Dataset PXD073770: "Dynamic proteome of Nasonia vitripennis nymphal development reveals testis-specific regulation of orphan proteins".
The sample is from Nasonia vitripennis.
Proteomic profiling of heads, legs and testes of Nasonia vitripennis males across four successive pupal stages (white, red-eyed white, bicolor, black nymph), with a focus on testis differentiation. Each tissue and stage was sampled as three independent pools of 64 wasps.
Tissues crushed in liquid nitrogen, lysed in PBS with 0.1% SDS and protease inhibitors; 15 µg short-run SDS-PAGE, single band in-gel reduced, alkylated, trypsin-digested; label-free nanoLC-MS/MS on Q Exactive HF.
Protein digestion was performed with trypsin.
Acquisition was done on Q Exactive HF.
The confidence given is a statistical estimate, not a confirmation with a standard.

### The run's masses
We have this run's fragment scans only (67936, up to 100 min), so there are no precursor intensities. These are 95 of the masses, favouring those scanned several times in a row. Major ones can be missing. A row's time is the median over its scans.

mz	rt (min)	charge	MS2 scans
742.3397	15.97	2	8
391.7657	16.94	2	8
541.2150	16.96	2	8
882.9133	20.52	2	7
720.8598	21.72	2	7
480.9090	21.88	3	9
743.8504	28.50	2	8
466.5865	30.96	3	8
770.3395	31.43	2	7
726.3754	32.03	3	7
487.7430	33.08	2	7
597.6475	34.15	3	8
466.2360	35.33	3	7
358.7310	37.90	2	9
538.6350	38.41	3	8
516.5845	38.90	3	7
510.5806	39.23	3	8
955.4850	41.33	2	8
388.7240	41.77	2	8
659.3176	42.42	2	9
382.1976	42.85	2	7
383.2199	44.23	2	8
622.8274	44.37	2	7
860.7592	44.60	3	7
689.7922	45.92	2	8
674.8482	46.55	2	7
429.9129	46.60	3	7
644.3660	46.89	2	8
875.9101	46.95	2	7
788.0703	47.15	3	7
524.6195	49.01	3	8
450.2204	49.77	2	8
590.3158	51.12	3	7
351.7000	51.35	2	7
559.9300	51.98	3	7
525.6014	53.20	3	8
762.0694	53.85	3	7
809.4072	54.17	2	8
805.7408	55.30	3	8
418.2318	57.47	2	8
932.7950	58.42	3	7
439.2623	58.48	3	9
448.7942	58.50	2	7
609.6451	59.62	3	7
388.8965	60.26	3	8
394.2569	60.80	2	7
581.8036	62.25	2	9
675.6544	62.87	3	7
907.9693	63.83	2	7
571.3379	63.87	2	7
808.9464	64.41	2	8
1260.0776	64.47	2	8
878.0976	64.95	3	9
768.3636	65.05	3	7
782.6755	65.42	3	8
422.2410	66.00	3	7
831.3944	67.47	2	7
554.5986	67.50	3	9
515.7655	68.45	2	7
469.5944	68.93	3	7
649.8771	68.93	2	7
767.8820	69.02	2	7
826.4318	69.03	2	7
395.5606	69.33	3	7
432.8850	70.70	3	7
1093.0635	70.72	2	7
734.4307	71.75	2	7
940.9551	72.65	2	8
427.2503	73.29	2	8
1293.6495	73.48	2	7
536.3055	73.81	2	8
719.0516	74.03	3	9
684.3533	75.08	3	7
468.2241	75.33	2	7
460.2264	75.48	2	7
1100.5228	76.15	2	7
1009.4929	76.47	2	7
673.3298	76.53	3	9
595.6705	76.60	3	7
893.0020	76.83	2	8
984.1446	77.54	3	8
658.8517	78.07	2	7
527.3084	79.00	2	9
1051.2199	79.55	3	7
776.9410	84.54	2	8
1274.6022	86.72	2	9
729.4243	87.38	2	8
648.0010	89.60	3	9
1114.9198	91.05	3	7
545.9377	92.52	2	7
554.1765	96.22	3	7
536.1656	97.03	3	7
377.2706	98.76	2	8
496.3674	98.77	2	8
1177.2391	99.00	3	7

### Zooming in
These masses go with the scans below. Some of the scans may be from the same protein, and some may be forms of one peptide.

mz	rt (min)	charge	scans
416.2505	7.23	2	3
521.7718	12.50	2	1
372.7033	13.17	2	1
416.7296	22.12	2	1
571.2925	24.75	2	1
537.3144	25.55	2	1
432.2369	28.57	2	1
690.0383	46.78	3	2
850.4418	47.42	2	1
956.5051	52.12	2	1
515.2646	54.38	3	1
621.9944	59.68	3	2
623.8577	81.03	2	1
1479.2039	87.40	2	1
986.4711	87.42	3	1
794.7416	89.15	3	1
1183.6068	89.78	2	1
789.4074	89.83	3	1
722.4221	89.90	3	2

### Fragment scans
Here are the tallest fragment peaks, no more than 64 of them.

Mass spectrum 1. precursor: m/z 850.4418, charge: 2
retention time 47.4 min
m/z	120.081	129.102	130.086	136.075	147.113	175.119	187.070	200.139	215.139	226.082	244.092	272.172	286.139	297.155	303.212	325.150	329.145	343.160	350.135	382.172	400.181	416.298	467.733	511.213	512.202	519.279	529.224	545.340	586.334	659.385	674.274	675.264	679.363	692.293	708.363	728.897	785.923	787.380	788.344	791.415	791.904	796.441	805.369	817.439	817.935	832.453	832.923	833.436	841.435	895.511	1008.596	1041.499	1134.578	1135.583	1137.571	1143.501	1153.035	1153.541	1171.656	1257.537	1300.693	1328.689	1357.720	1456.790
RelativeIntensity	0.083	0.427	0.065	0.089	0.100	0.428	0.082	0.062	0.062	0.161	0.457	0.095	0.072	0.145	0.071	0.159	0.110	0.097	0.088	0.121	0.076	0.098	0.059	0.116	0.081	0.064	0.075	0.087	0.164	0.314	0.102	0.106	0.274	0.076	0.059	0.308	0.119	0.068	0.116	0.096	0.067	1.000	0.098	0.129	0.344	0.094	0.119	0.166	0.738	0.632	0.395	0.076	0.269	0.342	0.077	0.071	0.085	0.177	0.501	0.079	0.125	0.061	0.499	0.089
Matched peaks: y1 = 175.119; y2 = 303.212; y3 = 416.298; y4 = 545.340; y5 = 659.385; y6 = 796.441; y7 = 895.511; y8 = 1008.596; y9 = 1171.656; y9²⁺ = 586.334; y10 = 1300.693; y11 = 1357.720; y11²⁺ = 679.363; y12 = 1456.790; y12²⁺ = 728.897; y13²⁺ = 785.923; b2 = 244.092; b3 = 343.160; b4 = 400.181; b5 = 529.224; b6 = 692.293; b7 = 805.369; b9 = 1041.499; b2-H2O = 226.082; b3-H2O = 325.150; b4-H2O = 382.172; b5-H2O = 511.213; b5-NH3 = 512.202; b6-H2O = 674.274; b6-NH3 = 675.264; b7-NH3 = 788.344; p-H2O²⁺ = 841.435; int. GE = 187.070; int. VGE = 286.139; int. GEY = 350.135; immonium Y = 136.075
Top candidate: ENVGEYLVHNELKR 0.99
Source protein: Presequence protease, mitochondrial (100120144, A0A7M7G4T9)

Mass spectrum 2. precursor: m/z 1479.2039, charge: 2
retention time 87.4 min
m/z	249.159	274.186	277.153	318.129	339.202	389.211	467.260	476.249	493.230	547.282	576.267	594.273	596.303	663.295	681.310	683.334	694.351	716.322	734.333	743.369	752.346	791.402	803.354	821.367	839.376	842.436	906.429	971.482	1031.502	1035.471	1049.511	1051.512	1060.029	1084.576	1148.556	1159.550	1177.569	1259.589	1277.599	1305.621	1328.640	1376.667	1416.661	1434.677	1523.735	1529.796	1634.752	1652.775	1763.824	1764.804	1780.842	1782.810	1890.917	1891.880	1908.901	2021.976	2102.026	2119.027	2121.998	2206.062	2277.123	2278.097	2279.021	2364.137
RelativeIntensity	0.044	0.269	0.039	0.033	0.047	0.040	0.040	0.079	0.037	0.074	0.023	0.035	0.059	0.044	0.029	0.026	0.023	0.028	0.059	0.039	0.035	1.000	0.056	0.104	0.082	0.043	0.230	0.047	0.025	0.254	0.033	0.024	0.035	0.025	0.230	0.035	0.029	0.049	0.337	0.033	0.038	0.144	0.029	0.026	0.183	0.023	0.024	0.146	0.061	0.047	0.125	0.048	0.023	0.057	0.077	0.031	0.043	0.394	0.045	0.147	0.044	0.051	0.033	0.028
Matched peaks: y2 = 274.186; y3 = 389.211; y4 = 476.249; y5 = 547.282; y6 = 694.351; y7 = 791.402; y8 = 906.429; y9 = 1035.471; y10 = 1148.556; y11 = 1277.599; y12 = 1376.667; y13 = 1523.735; y14 = 1652.775; y15 = 1780.842; y16 = 1908.901; y17 = 2021.976; y18 = 2119.027; y18²⁺ = 1060.029; y19 = 2206.062; y21 = 2364.137; b2 = 277.153; b4 = 493.230; b5 = 594.273; b6 = 681.310; b7 = 752.346; b8 = 839.376; b10 = 1049.511; b11 = 1177.569; b12 = 1305.621; b13 = 1434.677; y11-H2O = 1259.589; y14-H2O = 1634.752; y15-NH3 = 1763.824; y16-NH3 = 1891.880; y18-NH3²⁺ = 1051.512; b5-H2O = 576.267; b6-H2O = 663.295; b7-H2O = 734.333; b8-H2O = 821.367; b10-H2O = 1031.502; b11-H2O = 1159.550; b13-H2O = 1416.661; a2 = 249.159; int. TDT = 318.129; int. PLQ = 339.202; int. PLQQ = 467.260; int. PLQQE = 596.303; int. PLQQEF = 743.369
Top candidate: YLTDTSASPLQQEFVEIEDPFASDVR 0.99
Source protein: Presequence protease, mitochondrial (100120144, A0A7M7G4T9)

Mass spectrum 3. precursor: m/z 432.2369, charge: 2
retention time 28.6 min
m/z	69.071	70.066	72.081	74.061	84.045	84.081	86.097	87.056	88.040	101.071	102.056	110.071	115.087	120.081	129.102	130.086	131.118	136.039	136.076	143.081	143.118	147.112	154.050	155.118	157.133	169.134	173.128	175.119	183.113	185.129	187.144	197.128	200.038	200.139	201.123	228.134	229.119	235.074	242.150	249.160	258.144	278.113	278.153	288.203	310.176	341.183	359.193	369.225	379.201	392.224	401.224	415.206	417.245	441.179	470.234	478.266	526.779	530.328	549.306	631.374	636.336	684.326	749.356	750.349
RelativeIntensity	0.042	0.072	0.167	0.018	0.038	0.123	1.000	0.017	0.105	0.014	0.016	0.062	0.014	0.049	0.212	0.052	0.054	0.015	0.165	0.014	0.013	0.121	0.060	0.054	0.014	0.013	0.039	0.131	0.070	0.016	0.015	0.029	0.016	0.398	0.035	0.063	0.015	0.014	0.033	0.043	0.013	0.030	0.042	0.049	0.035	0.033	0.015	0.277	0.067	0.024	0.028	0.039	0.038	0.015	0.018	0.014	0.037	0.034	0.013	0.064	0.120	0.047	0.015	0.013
Matched peaks: y1 = 147.112; y2 = 278.153; y3 = 379.201; y4 = 478.266; y5 = 549.306; y6 = 636.336; b2 = 228.134; y1-H2O = 129.102; y1-NH3 = 130.086; a1 = 87.056; a2 = 200.139; int. IS-CO = 173.128; int. IS-H2O = 183.113; int. IS = 201.123; int. SAV = 258.144; int. SAVT = 359.193; immonium V = 72.081; immonium T = 74.061; immonium K-NH3 = 84.081; immonium L/I = 86.097
Top candidate: NISAVTMK 0.99
Source protein: Presequence protease, mitochondrial (100120144, A0A7M7G4T9)

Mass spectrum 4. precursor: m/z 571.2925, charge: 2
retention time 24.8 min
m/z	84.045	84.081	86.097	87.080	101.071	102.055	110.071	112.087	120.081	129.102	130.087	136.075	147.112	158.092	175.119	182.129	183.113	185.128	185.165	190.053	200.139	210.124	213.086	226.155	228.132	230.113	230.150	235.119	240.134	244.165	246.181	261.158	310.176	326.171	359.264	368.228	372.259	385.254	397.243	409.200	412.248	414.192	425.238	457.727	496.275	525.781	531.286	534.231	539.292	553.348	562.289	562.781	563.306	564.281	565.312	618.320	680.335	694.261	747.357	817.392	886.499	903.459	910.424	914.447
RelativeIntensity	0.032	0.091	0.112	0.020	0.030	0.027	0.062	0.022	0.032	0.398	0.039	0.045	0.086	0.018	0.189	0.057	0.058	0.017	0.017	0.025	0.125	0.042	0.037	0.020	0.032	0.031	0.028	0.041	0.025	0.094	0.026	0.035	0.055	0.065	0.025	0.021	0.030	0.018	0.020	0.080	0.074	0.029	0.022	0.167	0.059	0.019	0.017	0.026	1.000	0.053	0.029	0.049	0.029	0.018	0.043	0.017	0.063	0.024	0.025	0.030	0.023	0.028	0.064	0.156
Matched peaks: y1 = 175.119; y4 = 565.312; y5 = 680.335; y6 = 817.392; y6²⁺ = 409.200; y7 = 914.447; y7²⁺ = 457.727; b2 = 228.132; y1-NH3 = 158.092; b2-H2O = 210.124; a1 = 101.071; a2 = 200.139; p-H2O²⁺ = 562.289; p-NH3²⁺ = 562.781; immonium Q-NH3 = 84.045; immonium L/I = 86.097; immonium H = 110.071; immonium R-NH3 = 112.087; immonium Y = 136.075
Top candidate: QVPHDYNLR 0.99
Source protein: Presequence protease, mitochondrial (100120144, A0A7M7G4T9)

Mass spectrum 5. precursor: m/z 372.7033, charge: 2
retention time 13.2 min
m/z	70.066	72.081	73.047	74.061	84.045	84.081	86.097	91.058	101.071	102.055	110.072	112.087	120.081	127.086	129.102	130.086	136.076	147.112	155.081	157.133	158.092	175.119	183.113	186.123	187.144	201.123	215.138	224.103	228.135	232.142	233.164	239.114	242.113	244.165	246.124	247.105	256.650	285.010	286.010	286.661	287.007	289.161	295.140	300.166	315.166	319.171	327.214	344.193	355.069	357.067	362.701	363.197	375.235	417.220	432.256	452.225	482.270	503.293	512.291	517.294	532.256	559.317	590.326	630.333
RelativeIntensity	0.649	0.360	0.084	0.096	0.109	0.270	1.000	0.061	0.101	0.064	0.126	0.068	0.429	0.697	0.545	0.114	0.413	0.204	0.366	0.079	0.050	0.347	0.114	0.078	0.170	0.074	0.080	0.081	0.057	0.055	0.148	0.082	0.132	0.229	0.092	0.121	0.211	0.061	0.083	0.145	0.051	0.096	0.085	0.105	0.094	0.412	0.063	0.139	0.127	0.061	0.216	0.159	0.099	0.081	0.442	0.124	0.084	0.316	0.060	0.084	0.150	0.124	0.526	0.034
Matched peaks: y1 = 175.119; y2 = 232.142; y3 = 319.171; y4 = 432.256; y5 = 503.293; y6 = 590.326; y7²⁺ = 344.193; b2 = 155.081; b3 = 242.113; y1-NH3 = 158.092; y6-H2O²⁺ = 286.661; b3-H2O = 224.103; b4-H2O = 295.140; a2 = 127.086; int. IS-H2O = 183.113; int. IS = 201.123; immonium P = 70.066; immonium L/I = 86.097; immonium R-NH3 = 112.087
Top candidate: GPSAISGR 0.99
Source protein: Presequence protease, mitochondrial (100120144, A0A7M7G4T9)

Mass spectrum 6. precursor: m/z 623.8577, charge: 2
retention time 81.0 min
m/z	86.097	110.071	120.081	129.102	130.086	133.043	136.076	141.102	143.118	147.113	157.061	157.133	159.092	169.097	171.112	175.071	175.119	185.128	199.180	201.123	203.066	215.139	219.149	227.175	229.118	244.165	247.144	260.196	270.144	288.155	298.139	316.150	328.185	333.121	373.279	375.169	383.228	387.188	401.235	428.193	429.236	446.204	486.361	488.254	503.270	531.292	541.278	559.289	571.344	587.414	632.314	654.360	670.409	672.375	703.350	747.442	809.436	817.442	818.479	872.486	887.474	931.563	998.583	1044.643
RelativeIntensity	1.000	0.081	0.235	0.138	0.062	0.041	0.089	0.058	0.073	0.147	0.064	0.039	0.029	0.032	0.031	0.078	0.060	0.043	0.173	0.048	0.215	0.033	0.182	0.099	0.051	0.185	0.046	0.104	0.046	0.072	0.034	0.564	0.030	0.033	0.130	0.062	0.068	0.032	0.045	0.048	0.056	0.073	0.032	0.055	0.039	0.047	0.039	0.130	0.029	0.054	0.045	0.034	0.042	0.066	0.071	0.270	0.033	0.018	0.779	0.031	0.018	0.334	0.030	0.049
Matched peaks: y1 = 147.113; y2 = 260.196; y3 = 373.279; y4 = 486.361; y5 = 587.414; y6 = 747.442; y7 = 818.479; y8 = 931.563; y9 = 1044.643; b2 = 203.066; b3 = 316.150; b4 = 429.236; y1-H2O = 129.102; y1-NH3 = 130.086; b3-H2O = 298.139; a2 = 175.071; a3 = 288.155; a4 = 401.235; int. LA-CO = 157.133; int. LA = 185.128; int. LL-CO = 199.180; int. DL-CO = 201.123; int. TL = 215.139; int. LL = 227.175; int. DL = 229.118; int. AC[Carbamidomethyl]T = 333.121; int. C[Carbamidomethyl]TL = 375.169; int. LAC[Carbamidomethyl]T = 446.204; int. C[Carbamidomethyl]TLL = 488.254; immonium L/I = 86.097; immonium C(cam) = 133.043
Top candidate: SDLLAC[Carbamidomethyl]TLLLK 0.99
Source protein: Presequence protease, mitochondrial (100120144, A0A7M7G4T9)
Another precursor seems to contribute: AVC[Carbamidomethyl]MLSNTTAIAEAWAR (3+), giving b2 = 171.112; y1 = 175.119; y4 = 503.270; y5 = 632.314; y6 = 703.350; y8 = 887.474

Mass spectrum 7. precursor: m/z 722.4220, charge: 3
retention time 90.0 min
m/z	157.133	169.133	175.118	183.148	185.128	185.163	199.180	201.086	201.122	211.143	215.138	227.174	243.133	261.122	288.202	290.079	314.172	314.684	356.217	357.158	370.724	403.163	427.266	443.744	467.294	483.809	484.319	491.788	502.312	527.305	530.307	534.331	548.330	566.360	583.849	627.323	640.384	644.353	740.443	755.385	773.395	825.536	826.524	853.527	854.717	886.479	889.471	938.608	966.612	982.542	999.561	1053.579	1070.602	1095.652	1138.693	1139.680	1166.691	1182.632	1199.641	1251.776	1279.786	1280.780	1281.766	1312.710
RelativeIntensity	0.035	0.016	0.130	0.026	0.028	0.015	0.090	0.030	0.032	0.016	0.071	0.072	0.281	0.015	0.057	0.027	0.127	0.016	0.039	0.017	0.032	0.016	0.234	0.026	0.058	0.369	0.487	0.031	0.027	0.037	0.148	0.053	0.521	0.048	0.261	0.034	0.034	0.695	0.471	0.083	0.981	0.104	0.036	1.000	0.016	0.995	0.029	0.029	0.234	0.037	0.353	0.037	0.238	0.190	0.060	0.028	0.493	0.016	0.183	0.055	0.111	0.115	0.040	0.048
Matched peaks: y1 = 175.118; y2 = 288.202; y4 = 484.319; y5 = 644.353; y6 = 773.395; y7 = 886.479; y7²⁺ = 443.744; y8 = 999.561; y9 = 1070.602; y10 = 1199.641; b4 = 530.307; b6 = 740.443; b6²⁺ = 370.724; b7 = 853.527; b7²⁺ = 427.266; b8 = 966.612; b8²⁺ = 483.809; b9 = 1095.652; b9²⁺ = 548.330; b10 = 1166.691; b10²⁺ = 583.849; b11²⁺ = 640.384; y4-NH3 = 467.294; y5-NH3 = 627.323; y6-H2O = 755.385; y8-NH3 = 982.542; y9-NH3 = 1053.579; a4 = 502.312; a7 = 825.536; a10 = 1138.693; int. AI-CO = 157.133; int. IP-CO = 183.148; int. AI = 185.128; int. LI-CO = 199.180; int. EA = 201.086; int. IP = 211.143; int. LE-CO = 215.138; int. LI = 227.174; int. LE = 243.133; int. PY = 261.122; int. EC[Carbamidomethyl] = 290.079; int. LEA = 314.172; int. ILE = 356.217; int. C[Carbamidomethyl]PV = 357.158; int. LEC[Carbamidomethyl] = 403.163
Top candidate: RPYIPLILEAILEC[Carbamidomethyl]PVLR 0.99
Source protein: Presequence protease, mitochondrial (100120144, A0A7M7G4T9)

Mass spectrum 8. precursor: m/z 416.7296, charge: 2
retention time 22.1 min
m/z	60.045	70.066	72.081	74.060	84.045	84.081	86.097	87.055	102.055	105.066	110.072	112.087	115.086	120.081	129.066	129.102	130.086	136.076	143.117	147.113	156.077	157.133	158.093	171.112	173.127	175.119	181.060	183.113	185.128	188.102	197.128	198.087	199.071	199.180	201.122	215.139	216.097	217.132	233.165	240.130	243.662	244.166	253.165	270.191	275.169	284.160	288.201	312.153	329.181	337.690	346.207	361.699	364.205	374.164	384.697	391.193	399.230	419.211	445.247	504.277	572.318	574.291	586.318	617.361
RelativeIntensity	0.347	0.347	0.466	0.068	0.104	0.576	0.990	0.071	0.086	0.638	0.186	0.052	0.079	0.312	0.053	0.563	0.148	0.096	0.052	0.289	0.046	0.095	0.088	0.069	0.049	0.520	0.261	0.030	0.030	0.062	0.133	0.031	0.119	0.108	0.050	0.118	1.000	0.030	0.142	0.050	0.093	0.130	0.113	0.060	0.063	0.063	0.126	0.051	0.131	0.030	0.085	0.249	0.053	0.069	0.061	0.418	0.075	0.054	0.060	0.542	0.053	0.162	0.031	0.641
Matched peaks: y1 = 175.119; y3 = 391.193; y4 = 504.277; y5 = 617.361; b2 = 216.097; b3 = 329.181; y1-NH3 = 158.093; y3-NH3 = 374.164; y6-H2O²⁺ = 364.205; b2-H2O = 198.087; b2-NH3 = 199.071; b3-NH3 = 312.153; a1 = 60.045; a2 = 188.102; int. IS-CO = 173.127; int. IS-H2O = 183.113; int. IS = 201.122; immonium E-H2O = 84.045; immonium L/I = 86.097; immonium E = 102.055; immonium R-NH3 = 112.087
Top candidate: SQLISER 0.85
Source protein: Presequence protease, mitochondrial (100120144, A0A7M7G4T9)

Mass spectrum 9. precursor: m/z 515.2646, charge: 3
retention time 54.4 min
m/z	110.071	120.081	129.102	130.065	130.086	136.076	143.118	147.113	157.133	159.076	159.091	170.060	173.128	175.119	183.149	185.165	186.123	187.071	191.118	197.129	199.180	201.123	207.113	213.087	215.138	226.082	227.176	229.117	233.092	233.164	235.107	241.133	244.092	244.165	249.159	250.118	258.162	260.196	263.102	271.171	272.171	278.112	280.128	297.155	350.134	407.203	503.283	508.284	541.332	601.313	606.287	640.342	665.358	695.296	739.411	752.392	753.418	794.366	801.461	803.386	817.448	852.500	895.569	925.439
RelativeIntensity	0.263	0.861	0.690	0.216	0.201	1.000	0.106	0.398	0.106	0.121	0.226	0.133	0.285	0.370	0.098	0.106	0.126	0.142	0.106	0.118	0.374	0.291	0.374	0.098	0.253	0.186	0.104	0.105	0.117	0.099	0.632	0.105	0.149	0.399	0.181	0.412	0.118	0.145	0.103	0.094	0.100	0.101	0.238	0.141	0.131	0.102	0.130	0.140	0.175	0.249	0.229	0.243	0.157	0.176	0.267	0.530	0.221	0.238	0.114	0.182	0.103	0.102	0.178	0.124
Relative to scan 1, the neutral mass is about 156.10 Da lighter. The peaks in common include scan 1's b2. Moved by the same mass: scan 1's y2 to 147.113 (y1 here), y3 to 260.196 (y2 here), y5 to 503.283 (y4 here), y6 to 640.342 (y5 here), y7 to 739.411 (y6 here).
Matched peaks: y1 = 147.113; y2 = 260.196; y4 = 503.283; y5 = 640.342; y6 = 739.411; y7 = 852.500; y8²⁺ = 508.284; y10²⁺ = 601.313; b2 = 244.092; y1-H2O = 129.102; y1-NH3 = 130.086; b2-H2O = 226.082; int. GEY = 350.134; immonium H = 110.071; immonium Y = 136.076
Top candidate: ENVGEYLVHNELK 0.99
Source protein: Presequence protease, mitochondrial (100120144, A0A7M7G4T9)

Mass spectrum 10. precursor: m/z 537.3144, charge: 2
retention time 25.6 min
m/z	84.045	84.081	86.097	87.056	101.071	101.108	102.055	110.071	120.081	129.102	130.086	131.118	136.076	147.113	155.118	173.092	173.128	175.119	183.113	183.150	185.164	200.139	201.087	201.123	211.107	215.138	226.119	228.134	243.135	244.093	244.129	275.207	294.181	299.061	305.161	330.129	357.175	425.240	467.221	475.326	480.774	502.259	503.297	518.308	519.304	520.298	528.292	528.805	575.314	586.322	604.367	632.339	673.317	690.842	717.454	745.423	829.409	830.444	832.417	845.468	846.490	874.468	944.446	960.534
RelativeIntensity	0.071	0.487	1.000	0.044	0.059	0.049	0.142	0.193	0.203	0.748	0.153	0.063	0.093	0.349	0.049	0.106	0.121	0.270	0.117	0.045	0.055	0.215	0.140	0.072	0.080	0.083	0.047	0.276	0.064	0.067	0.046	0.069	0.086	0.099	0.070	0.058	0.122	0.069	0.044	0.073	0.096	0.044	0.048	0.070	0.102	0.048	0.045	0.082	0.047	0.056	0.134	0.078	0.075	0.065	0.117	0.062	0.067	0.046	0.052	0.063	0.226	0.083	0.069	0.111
Matched peaks: y1 = 147.113; y2 = 275.207; y4 = 475.326; y5 = 604.367; y6 = 717.454; y7 = 846.490; y8 = 960.534; y8²⁺ = 480.774; b2 = 228.134; b3 = 357.175; y1-H2O = 129.102; y1-NH3 = 130.086; b2-NH3 = 211.107; a2 = 200.139; p-NH3²⁺ = 528.805; immonium E-H2O = 84.045; immonium K-NH3 = 84.081; immonium L/I = 86.097; immonium N = 87.056; immonium K = 101.108; immonium E = 102.055
Top candidate: LNEIESLKK 0.99
Source protein: Presequence protease, mitochondrial (100120144, A0A7M7G4T9)

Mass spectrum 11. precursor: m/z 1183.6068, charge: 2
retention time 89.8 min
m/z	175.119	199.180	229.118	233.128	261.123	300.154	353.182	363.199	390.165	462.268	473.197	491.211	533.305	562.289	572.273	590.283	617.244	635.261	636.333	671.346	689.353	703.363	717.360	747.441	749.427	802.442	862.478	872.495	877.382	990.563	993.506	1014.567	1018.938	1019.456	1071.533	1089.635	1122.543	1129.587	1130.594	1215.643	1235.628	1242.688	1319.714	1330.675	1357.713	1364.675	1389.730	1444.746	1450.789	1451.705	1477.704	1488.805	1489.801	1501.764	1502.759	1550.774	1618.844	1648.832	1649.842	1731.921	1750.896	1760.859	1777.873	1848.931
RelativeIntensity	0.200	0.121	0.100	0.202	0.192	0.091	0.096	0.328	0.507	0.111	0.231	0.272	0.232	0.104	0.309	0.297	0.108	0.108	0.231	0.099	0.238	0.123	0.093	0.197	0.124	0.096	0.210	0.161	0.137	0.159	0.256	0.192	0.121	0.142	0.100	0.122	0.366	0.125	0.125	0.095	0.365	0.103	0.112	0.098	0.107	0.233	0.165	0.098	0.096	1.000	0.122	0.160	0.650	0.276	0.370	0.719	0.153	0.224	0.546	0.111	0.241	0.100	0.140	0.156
Matched peaks: y1 = 175.119; y3 = 363.199; y4 = 462.268; y5 = 533.305; y7 = 747.441; y9 = 993.506; y10 = 1122.543; y11 = 1235.628; y12 = 1364.675; y13 = 1451.705; y14 = 1550.774; y15 = 1649.842; y16 = 1750.896; a2 = 199.180; int. PYE = 390.165; int. PYET = 491.211; int. PYETV = 590.283; int. PYETVV = 689.353
Top candidate: LIPYETVVSELEMDTIAVSTR 0.99
Source protein: Presequence protease, mitochondrial (100120144, A0A7M7G4T9)
Another precursor seems to contribute: EVAAFAQFGSDLDAATQQLLNR (2+), giving b2 = 229.118; b3 = 300.154; b7 = 717.360; y7 = 872.495; y9 = 1014.567; y11 = 1242.688; y12 = 1357.713; y13 = 1444.746; y14 = 1501.764; y15 = 1648.832

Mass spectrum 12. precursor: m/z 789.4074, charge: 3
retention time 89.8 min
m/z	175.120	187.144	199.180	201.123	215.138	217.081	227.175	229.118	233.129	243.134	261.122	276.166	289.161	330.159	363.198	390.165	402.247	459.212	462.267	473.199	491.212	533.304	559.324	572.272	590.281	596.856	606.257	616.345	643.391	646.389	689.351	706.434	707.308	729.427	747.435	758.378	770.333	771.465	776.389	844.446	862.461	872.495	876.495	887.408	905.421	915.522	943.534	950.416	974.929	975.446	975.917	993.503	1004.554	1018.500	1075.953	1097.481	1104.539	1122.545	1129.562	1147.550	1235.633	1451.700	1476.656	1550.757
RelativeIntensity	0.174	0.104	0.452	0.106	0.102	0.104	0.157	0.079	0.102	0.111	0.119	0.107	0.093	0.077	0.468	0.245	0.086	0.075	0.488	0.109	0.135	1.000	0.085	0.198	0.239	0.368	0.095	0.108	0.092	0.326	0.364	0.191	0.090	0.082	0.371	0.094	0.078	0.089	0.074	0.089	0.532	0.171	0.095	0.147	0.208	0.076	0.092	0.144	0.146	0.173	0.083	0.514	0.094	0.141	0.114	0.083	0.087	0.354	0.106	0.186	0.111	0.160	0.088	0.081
The same neutral mass as scan 11, in a different charge state and at about the same time. Shared peaks include scan 11's y4, y5, y7, y9, y10, y11, y13 and y14.
Matched peaks: y1 = 175.120; y2 = 276.166; y3 = 363.198; y4 = 462.267; y5 = 533.304; y6 = 646.389; y7 = 747.435; y8 = 862.461; y9 = 993.503; y10 = 1122.545; y11 = 1235.633; y13 = 1451.700; y14 = 1550.757; b2 = 227.175; b8 = 915.522; y7-H2O = 729.427; y8-H2O = 844.446; y10-H2O = 1104.539; a2 = 199.180; int. TI-CO = 187.144; int. TV = 201.123; int. TI = 215.138; int. SE = 217.081; int. PY-CO = 233.129; int. EL = 243.134; int. PY = 261.122; int. PYE = 390.165; int. SELE = 459.212; int. PYET = 491.212; int. PYETV = 590.281; int. PYETVV = 689.351
Top candidate: LIPYETVVSELEMDTIAVSTR 0.99
Source protein: Presequence protease, mitochondrial (100120144, A0A7M7G4T9)

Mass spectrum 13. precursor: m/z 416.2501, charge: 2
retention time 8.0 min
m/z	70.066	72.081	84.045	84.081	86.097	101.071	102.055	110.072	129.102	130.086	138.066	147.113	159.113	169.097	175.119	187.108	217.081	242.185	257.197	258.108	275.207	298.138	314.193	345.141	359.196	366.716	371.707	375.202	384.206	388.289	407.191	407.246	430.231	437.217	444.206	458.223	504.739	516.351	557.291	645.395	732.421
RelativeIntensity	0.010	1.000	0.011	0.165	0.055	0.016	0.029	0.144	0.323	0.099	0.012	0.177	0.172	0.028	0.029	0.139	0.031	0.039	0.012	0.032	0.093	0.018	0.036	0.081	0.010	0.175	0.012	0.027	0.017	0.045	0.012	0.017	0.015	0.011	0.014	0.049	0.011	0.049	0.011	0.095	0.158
Matched peaks: y1 = 147.113; y2 = 275.207; y3 = 388.289; y4 = 516.351; y5 = 645.395; y6 = 732.421; y6²⁺ = 366.716; b2 = 187.108; b4 = 444.206; b5 = 557.291; y1-H2O = 129.102; y1-NH3 = 130.086; y2-H2O = 257.197; y5-H2O²⁺ = 314.193; b2-H2O = 169.097; b3-H2O = 298.138; a2 = 159.113; p-H2O²⁺ = 407.246; int. SE = 217.081; int. IK = 242.185; int. EQ = 258.108; int. SEQ = 345.141; int. SEQI = 458.223; immonium V = 72.081; immonium E-H2O = 84.045; immonium K-NH3 = 84.081; immonium L/I = 86.097; immonium Q = 101.071; immonium E = 102.055
Top candidate: VSEQIKK 0.65; else VSEQLKK 0.30
I/L variants: identical fragment masses.
Source protein: Presequence protease, mitochondrial (100120144, A0A7M7G4T9)

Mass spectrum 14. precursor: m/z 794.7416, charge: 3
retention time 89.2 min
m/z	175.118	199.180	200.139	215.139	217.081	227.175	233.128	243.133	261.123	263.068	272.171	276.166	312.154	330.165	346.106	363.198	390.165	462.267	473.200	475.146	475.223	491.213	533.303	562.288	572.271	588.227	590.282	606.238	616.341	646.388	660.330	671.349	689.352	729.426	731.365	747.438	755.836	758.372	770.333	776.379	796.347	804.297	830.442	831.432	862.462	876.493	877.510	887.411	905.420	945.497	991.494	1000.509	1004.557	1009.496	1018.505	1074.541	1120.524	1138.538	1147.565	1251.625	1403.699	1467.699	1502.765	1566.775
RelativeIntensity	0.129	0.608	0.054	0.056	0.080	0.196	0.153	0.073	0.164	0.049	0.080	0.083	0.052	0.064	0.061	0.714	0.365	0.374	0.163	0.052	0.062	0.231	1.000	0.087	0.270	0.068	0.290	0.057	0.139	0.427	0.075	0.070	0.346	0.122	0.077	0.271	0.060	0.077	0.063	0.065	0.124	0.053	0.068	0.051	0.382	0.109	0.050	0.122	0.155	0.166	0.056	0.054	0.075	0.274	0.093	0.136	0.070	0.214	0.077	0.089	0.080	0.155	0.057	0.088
Relative to scan 12, this peptide measures about 16.00 Da heavier. Shared peaks include that scan's y1, y2, y3, y4, y5, y6, y7 and y8. Moved by the same mass: that scan's y9 to 1009.496, y10 to 1138.538, y11 to 1251.625, y13 to 1467.699, y14 to 1566.775.
Matched peaks: y1 = 175.118; y2 = 276.166; y3 = 363.198; y4 = 462.267; y5 = 533.303; y6 = 646.388; y7 = 747.438; y8 = 862.462; y9 = 1009.496; y10 = 1138.538; y11 = 1251.625; y13 = 1467.699; y14 = 1566.775; b2 = 227.175; y7-H2O = 729.426; y9-CH4SO = 945.497; y9-H2O = 991.494; y10-CH4SO = 1074.541; y10-H2O = 1120.524; y13-CH4SO = 1403.699; y14-CH4SO = 1502.765; a2 = 199.180; int. TI = 215.139; int. SE = 217.081; int. PY-CO = 233.128; int. EL = 243.133; int. PY = 261.123; int. M[Oxidation]D = 263.068; int. ETV-H2O = 312.154; int. ETV = 330.165; int. PYE = 390.165; int. PYET = 491.213; int. PYETV = 590.282; int. PYETVV = 689.352
Top candidate: LIPYETVVSELEM[Oxidation]DTIAVSTR 0.99
Source protein: Presequence protease, mitochondrial (100120144, A0A7M7G4T9)

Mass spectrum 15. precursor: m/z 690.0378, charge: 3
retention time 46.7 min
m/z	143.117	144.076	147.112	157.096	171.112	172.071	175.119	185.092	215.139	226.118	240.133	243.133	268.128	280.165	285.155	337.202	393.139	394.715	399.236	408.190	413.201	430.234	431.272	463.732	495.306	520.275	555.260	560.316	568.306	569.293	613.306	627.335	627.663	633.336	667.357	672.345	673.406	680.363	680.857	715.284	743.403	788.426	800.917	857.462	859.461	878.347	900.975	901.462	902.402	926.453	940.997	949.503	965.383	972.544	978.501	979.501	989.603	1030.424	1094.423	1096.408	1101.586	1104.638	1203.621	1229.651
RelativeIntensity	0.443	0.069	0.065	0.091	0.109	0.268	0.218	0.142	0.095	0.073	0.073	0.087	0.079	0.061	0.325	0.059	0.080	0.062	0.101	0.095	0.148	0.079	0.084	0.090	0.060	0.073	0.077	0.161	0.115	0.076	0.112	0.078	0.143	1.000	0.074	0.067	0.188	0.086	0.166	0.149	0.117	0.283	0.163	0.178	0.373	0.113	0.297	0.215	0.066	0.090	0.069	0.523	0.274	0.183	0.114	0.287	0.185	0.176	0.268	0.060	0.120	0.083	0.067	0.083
Matched peaks: y1 = 175.119; y3 = 431.272; y4 = 560.316; y5²⁺ = 337.202; y6 = 788.426; y6²⁺ = 394.715; y7 = 859.461; y7²⁺ = 430.234; y8 = 972.544; y9 = 1101.586; y10 = 1229.651; y12²⁺ = 743.403; y13²⁺ = 800.917; y14²⁺ = 857.462; y15²⁺ = 900.975; y16²⁺ = 949.503; y16³⁺ = 633.336; b2 = 171.112; a2 = 143.117; int. PSID = 413.201
Top candidate: GIPSIDKQQELADIEQKR 0.99
Source protein: Presequence protease, mitochondrial (100120144, A0A7M7G4T9)
Another precursor seems to contribute: NGLESYC[Carbamidomethyl]FNM[Oxidation]K (2+), giving y1 = 147.112; b2 = 172.071; b3 = 285.155; y3 = 408.190; y4 = 555.260; y5 = 715.284; y6 = 878.347; y7 = 965.383; y8 = 1094.423

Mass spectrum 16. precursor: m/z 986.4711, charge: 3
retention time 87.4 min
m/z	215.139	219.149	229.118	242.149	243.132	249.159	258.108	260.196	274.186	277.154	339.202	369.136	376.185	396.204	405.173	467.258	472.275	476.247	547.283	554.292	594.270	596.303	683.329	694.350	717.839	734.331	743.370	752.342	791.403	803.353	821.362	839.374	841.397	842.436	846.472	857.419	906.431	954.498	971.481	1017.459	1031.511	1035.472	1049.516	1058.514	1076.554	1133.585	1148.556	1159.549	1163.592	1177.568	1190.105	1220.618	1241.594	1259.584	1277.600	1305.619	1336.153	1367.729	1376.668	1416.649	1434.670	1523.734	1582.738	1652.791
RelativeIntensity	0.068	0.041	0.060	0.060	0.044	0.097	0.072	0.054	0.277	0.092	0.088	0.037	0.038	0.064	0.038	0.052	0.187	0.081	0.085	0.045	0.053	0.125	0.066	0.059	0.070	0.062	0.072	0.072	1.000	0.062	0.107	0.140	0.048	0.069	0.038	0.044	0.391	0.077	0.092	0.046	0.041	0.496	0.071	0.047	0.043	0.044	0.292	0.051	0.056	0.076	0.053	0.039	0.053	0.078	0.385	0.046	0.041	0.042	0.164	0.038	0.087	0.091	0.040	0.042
The same neutral mass as scan 2, in a different charge state and at about the same time. Shared peaks include scan 2's y7, y8, y9, y10, y11, y12, y13 and y14.
Matched peaks: y2 = 274.186; y4 = 476.247; y5 = 547.283; y6 = 694.350; y7 = 791.403; y7²⁺ = 396.204; y8 = 906.431; y9 = 1035.472; y10 = 1148.556; y11 = 1277.600; y12 = 1376.668; y13 = 1523.734; y14 = 1652.791; b2 = 277.154; b5 = 594.270; b7 = 752.342; b8 = 839.374; b10 = 1049.516; b11 = 1177.568; b12 = 1305.619; b13 = 1434.670; y9-H2O = 1017.459; y11-H2O = 1259.584; b7-H2O = 734.331; b8-H2O = 821.362; b10-H2O = 1031.511; b11-H2O = 1159.549; b13-H2O = 1416.649; a2 = 249.159; int. LT = 215.139; int. VE = 229.118; int. LQ = 242.149; int. EI = 243.132; int. QE = 258.108; int. PLQ = 339.202; int. EFV = 376.185; int. QEF = 405.173; int. PLQQ = 467.258; int. PLQQE = 596.303; int. PLQQEF = 743.370
Top candidate: YLTDTSASPLQQEFVEIEDPFASDVR 0.99
Source protein: Presequence protease, mitochondrial (100120144, A0A7M7G4T9)

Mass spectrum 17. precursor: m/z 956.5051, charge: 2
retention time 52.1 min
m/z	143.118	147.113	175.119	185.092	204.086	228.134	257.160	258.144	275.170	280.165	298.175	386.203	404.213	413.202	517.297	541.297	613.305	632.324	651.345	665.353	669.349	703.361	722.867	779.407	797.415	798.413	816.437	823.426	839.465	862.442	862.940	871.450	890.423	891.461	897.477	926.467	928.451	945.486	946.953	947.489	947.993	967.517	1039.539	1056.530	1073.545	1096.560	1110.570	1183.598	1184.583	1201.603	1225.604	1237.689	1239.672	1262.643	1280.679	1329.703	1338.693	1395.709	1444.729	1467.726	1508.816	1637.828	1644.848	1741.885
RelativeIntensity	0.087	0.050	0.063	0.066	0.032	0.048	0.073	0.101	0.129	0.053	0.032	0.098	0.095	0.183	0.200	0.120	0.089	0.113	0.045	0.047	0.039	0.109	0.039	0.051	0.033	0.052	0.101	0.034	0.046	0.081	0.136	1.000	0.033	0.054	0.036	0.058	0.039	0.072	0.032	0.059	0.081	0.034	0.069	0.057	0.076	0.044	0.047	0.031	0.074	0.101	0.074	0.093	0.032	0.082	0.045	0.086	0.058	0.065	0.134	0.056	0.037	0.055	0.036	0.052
Against scan 15, this peptide measures about 156.10 Da lighter. Shifted by that mass: that scan's y3 to 275.170 (y2 here), y4 to 404.213 (y3 here), y6 to 632.324 (y5 here), y7 to 703.361 (y6 here), y8 to 816.437 (y7 here).
Matched peaks: y1 = 147.113; y2 = 275.170; y3 = 404.213; y4 = 517.297; y5 = 632.324; y6 = 703.361; y7 = 816.437; y8 = 945.486; y9 = 1073.545; y10 = 1201.603; y11 = 1329.703; y11²⁺ = 665.353; y12 = 1444.729; y12²⁺ = 722.867; y13²⁺ = 779.407; y14 = 1644.848; y15 = 1741.885; y15²⁺ = 871.450; b8 = 839.465; b9 = 967.517; b10 = 1096.560; b12 = 1280.679; b13 = 1395.709; b15 = 1637.828; y2-H2O = 257.160; y2-NH3 = 258.144; y3-H2O = 386.203; y10-H2O = 1183.598; y10-NH3 = 1184.583; y15-H2O²⁺ = 862.442; y15-NH3²⁺ = 862.940; a2 = 143.118; p-H2O²⁺ = 947.489; p-NH3²⁺ = 947.993; int. PS = 185.092; int. IPS-H2O = 280.165; int. IPS = 298.175; int. PSID = 413.202; int. PSIDK = 541.297
Top candidate: GIPSIDKQQELADIEQK 0.99
Source protein: Presequence protease, mitochondrial (100120144, A0A7M7G4T9)

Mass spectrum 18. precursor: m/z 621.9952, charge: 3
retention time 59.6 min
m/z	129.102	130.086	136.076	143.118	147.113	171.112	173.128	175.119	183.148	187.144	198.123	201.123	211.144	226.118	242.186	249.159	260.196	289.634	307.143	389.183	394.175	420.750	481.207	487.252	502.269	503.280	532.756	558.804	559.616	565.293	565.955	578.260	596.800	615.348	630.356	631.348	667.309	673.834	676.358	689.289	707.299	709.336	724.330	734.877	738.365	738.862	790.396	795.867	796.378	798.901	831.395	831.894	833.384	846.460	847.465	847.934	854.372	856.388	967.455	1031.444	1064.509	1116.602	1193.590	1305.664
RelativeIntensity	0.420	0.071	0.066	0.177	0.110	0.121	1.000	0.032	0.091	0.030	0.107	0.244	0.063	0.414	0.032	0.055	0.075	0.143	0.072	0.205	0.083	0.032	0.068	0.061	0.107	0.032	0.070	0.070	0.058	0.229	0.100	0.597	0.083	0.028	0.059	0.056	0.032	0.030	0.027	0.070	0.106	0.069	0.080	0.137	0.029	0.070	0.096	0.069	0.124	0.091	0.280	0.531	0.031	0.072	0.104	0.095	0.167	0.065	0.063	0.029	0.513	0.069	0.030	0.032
Matched peaks: y1 = 147.113; y2 = 307.143; y3 = 394.175; y4 = 481.207; y5 = 578.260; y5²⁺ = 289.634; y6 = 707.299; y7 = 854.372; y8 = 967.455; y9 = 1064.509; y9²⁺ = 532.756; y10²⁺ = 596.800; y12²⁺ = 734.877; y13²⁺ = 798.901; y14³⁺ = 565.293; b2 = 171.112; y1-H2O = 129.102; y1-NH3 = 130.086; y6-H2O = 689.289; y13-NH3²⁺ = 790.396; a2 = 143.118; int. PQY = 389.183; int. PLFE = 487.252; int. PQYL = 502.269; int. PQYLK = 630.356; immonium Y = 136.076
Top candidate: VAPQYLKPLFEPSSC[Carbamidomethyl]K 0.99
Source protein: Presequence protease, mitochondrial (100120144, A0A7M7G4T9)

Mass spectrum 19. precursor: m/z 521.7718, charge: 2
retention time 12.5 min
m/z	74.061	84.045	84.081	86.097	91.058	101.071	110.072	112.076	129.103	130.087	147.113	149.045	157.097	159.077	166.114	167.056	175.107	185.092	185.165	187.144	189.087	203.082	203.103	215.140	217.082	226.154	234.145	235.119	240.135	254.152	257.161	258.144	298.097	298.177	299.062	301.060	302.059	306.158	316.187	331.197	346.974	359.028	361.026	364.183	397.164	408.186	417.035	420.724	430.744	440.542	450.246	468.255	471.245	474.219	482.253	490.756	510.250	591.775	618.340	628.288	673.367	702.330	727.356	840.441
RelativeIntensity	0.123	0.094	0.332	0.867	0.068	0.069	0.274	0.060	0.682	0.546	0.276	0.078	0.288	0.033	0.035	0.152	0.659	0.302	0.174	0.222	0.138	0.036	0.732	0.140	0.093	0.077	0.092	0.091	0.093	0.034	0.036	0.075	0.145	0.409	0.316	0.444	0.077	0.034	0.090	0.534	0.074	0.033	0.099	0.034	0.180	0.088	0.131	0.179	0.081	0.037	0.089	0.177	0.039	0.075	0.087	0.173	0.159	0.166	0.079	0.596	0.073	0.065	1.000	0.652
Matched peaks: y1 = 147.113; y2 = 234.145; y3 = 331.197; y4 = 468.255; y5 = 628.288; y6 = 727.356; y6²⁺ = 364.183; y7 = 840.441; y7²⁺ = 420.724; y8²⁺ = 471.245; b2 = 203.103; b3 = 316.187; y1-H2O = 129.103; y1-NH3 = 130.087; y4-H2O = 450.246; b2-H2O = 185.092; b3-H2O = 298.177; a1 = 74.061; a2 = 175.107; int. TI-CO = 187.144; int. TI = 215.140; int. HP = 235.119; int. C[Carbamidomethyl]H = 298.097; int. VC[Carbamidomethyl]H = 397.164; int. IVC[Carbamidomethyl]H = 510.250; immonium K-NH3 = 84.081; immonium L/I = 86.097; immonium H = 110.072
Top candidate: TTIVC[Carbamidomethyl]HPSK 0.99
Source protein: Presequence protease, mitochondrial (100120144, A0A7M7G4T9)

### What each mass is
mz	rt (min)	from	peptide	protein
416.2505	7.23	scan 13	VSEQIKK (I or L uncertain)	Presequence protease, mitochondrial (A0A7M7G4T9)
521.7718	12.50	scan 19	TTIVC[Carbamidomethyl]HPSK	Presequence protease, mitochondrial (A0A7M7G4T9)
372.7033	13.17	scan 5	GPSAISGR	Presequence protease, mitochondrial (A0A7M7G4T9)
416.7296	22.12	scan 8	SQLISER	Presequence protease, mitochondrial (A0A7M7G4T9)
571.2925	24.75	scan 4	QVPHDYNLR	Presequence protease, mitochondrial (A0A7M7G4T9)
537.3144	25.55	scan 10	LNEIESLKK	Presequence protease, mitochondrial (A0A7M7G4T9)
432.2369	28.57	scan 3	NISAVTMK	Presequence protease, mitochondrial (A0A7M7G4T9)
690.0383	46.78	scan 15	GIPSIDKQQELADIEQKR	Presequence protease, mitochondrial (A0A7M7G4T9)
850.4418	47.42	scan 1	ENVGEYLVHNELKR	Presequence protease, mitochondrial (A0A7M7G4T9)
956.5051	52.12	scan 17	GIPSIDKQQELADIEQK	Presequence protease, mitochondrial (A0A7M7G4T9)
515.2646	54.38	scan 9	ENVGEYLVHNELK	Presequence protease, mitochondrial (A0A7M7G4T9)
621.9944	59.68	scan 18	VAPQYLKPLFEPSSC[Carbamidomethyl]K	Presequence protease, mitochondrial (A0A7M7G4T9)
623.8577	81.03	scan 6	SDLLAC[Carbamidomethyl]TLLLK	Presequence protease, mitochondrial (A0A7M7G4T9)
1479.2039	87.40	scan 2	YLTDTSASPLQQEFVEIEDPFASDVR	Presequence protease, mitochondrial (A0A7M7G4T9)
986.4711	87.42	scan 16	YLTDTSASPLQQEFVEIEDPFASDVR	Presequence protease, mitochondrial (A0A7M7G4T9)
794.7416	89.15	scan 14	LIPYETVVSELEM[Oxidation]DTIAVSTR	Presequence protease, mitochondrial (A0A7M7G4T9)
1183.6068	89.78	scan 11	LIPYETVVSELEMDTIAVSTR	Presequence protease, mitochondrial (A0A7M7G4T9)
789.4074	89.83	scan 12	LIPYETVVSELEMDTIAVSTR	Presequence protease, mitochondrial (A0A7M7G4T9)
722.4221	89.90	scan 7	RPYIPLILEAILEC[Carbamidomethyl]PVLR	Presequence protease, mitochondrial (A0A7M7G4T9)

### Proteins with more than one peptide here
- Scans 1, 2, 3, 4, 5, 6, 7, 8, 9, 10, 11, 12, 13, 14, 15, 16, 17, 18 and 19: 16 peptides of Presequence protease, mitochondrial (100120144, A0A7M7G4T9). These scans cover residues 167-180, 292-336, 429-437, 464-488, 582-599, 603-623, 666-672, 946-954, 958-965 and 970-994 of its 1023 residues.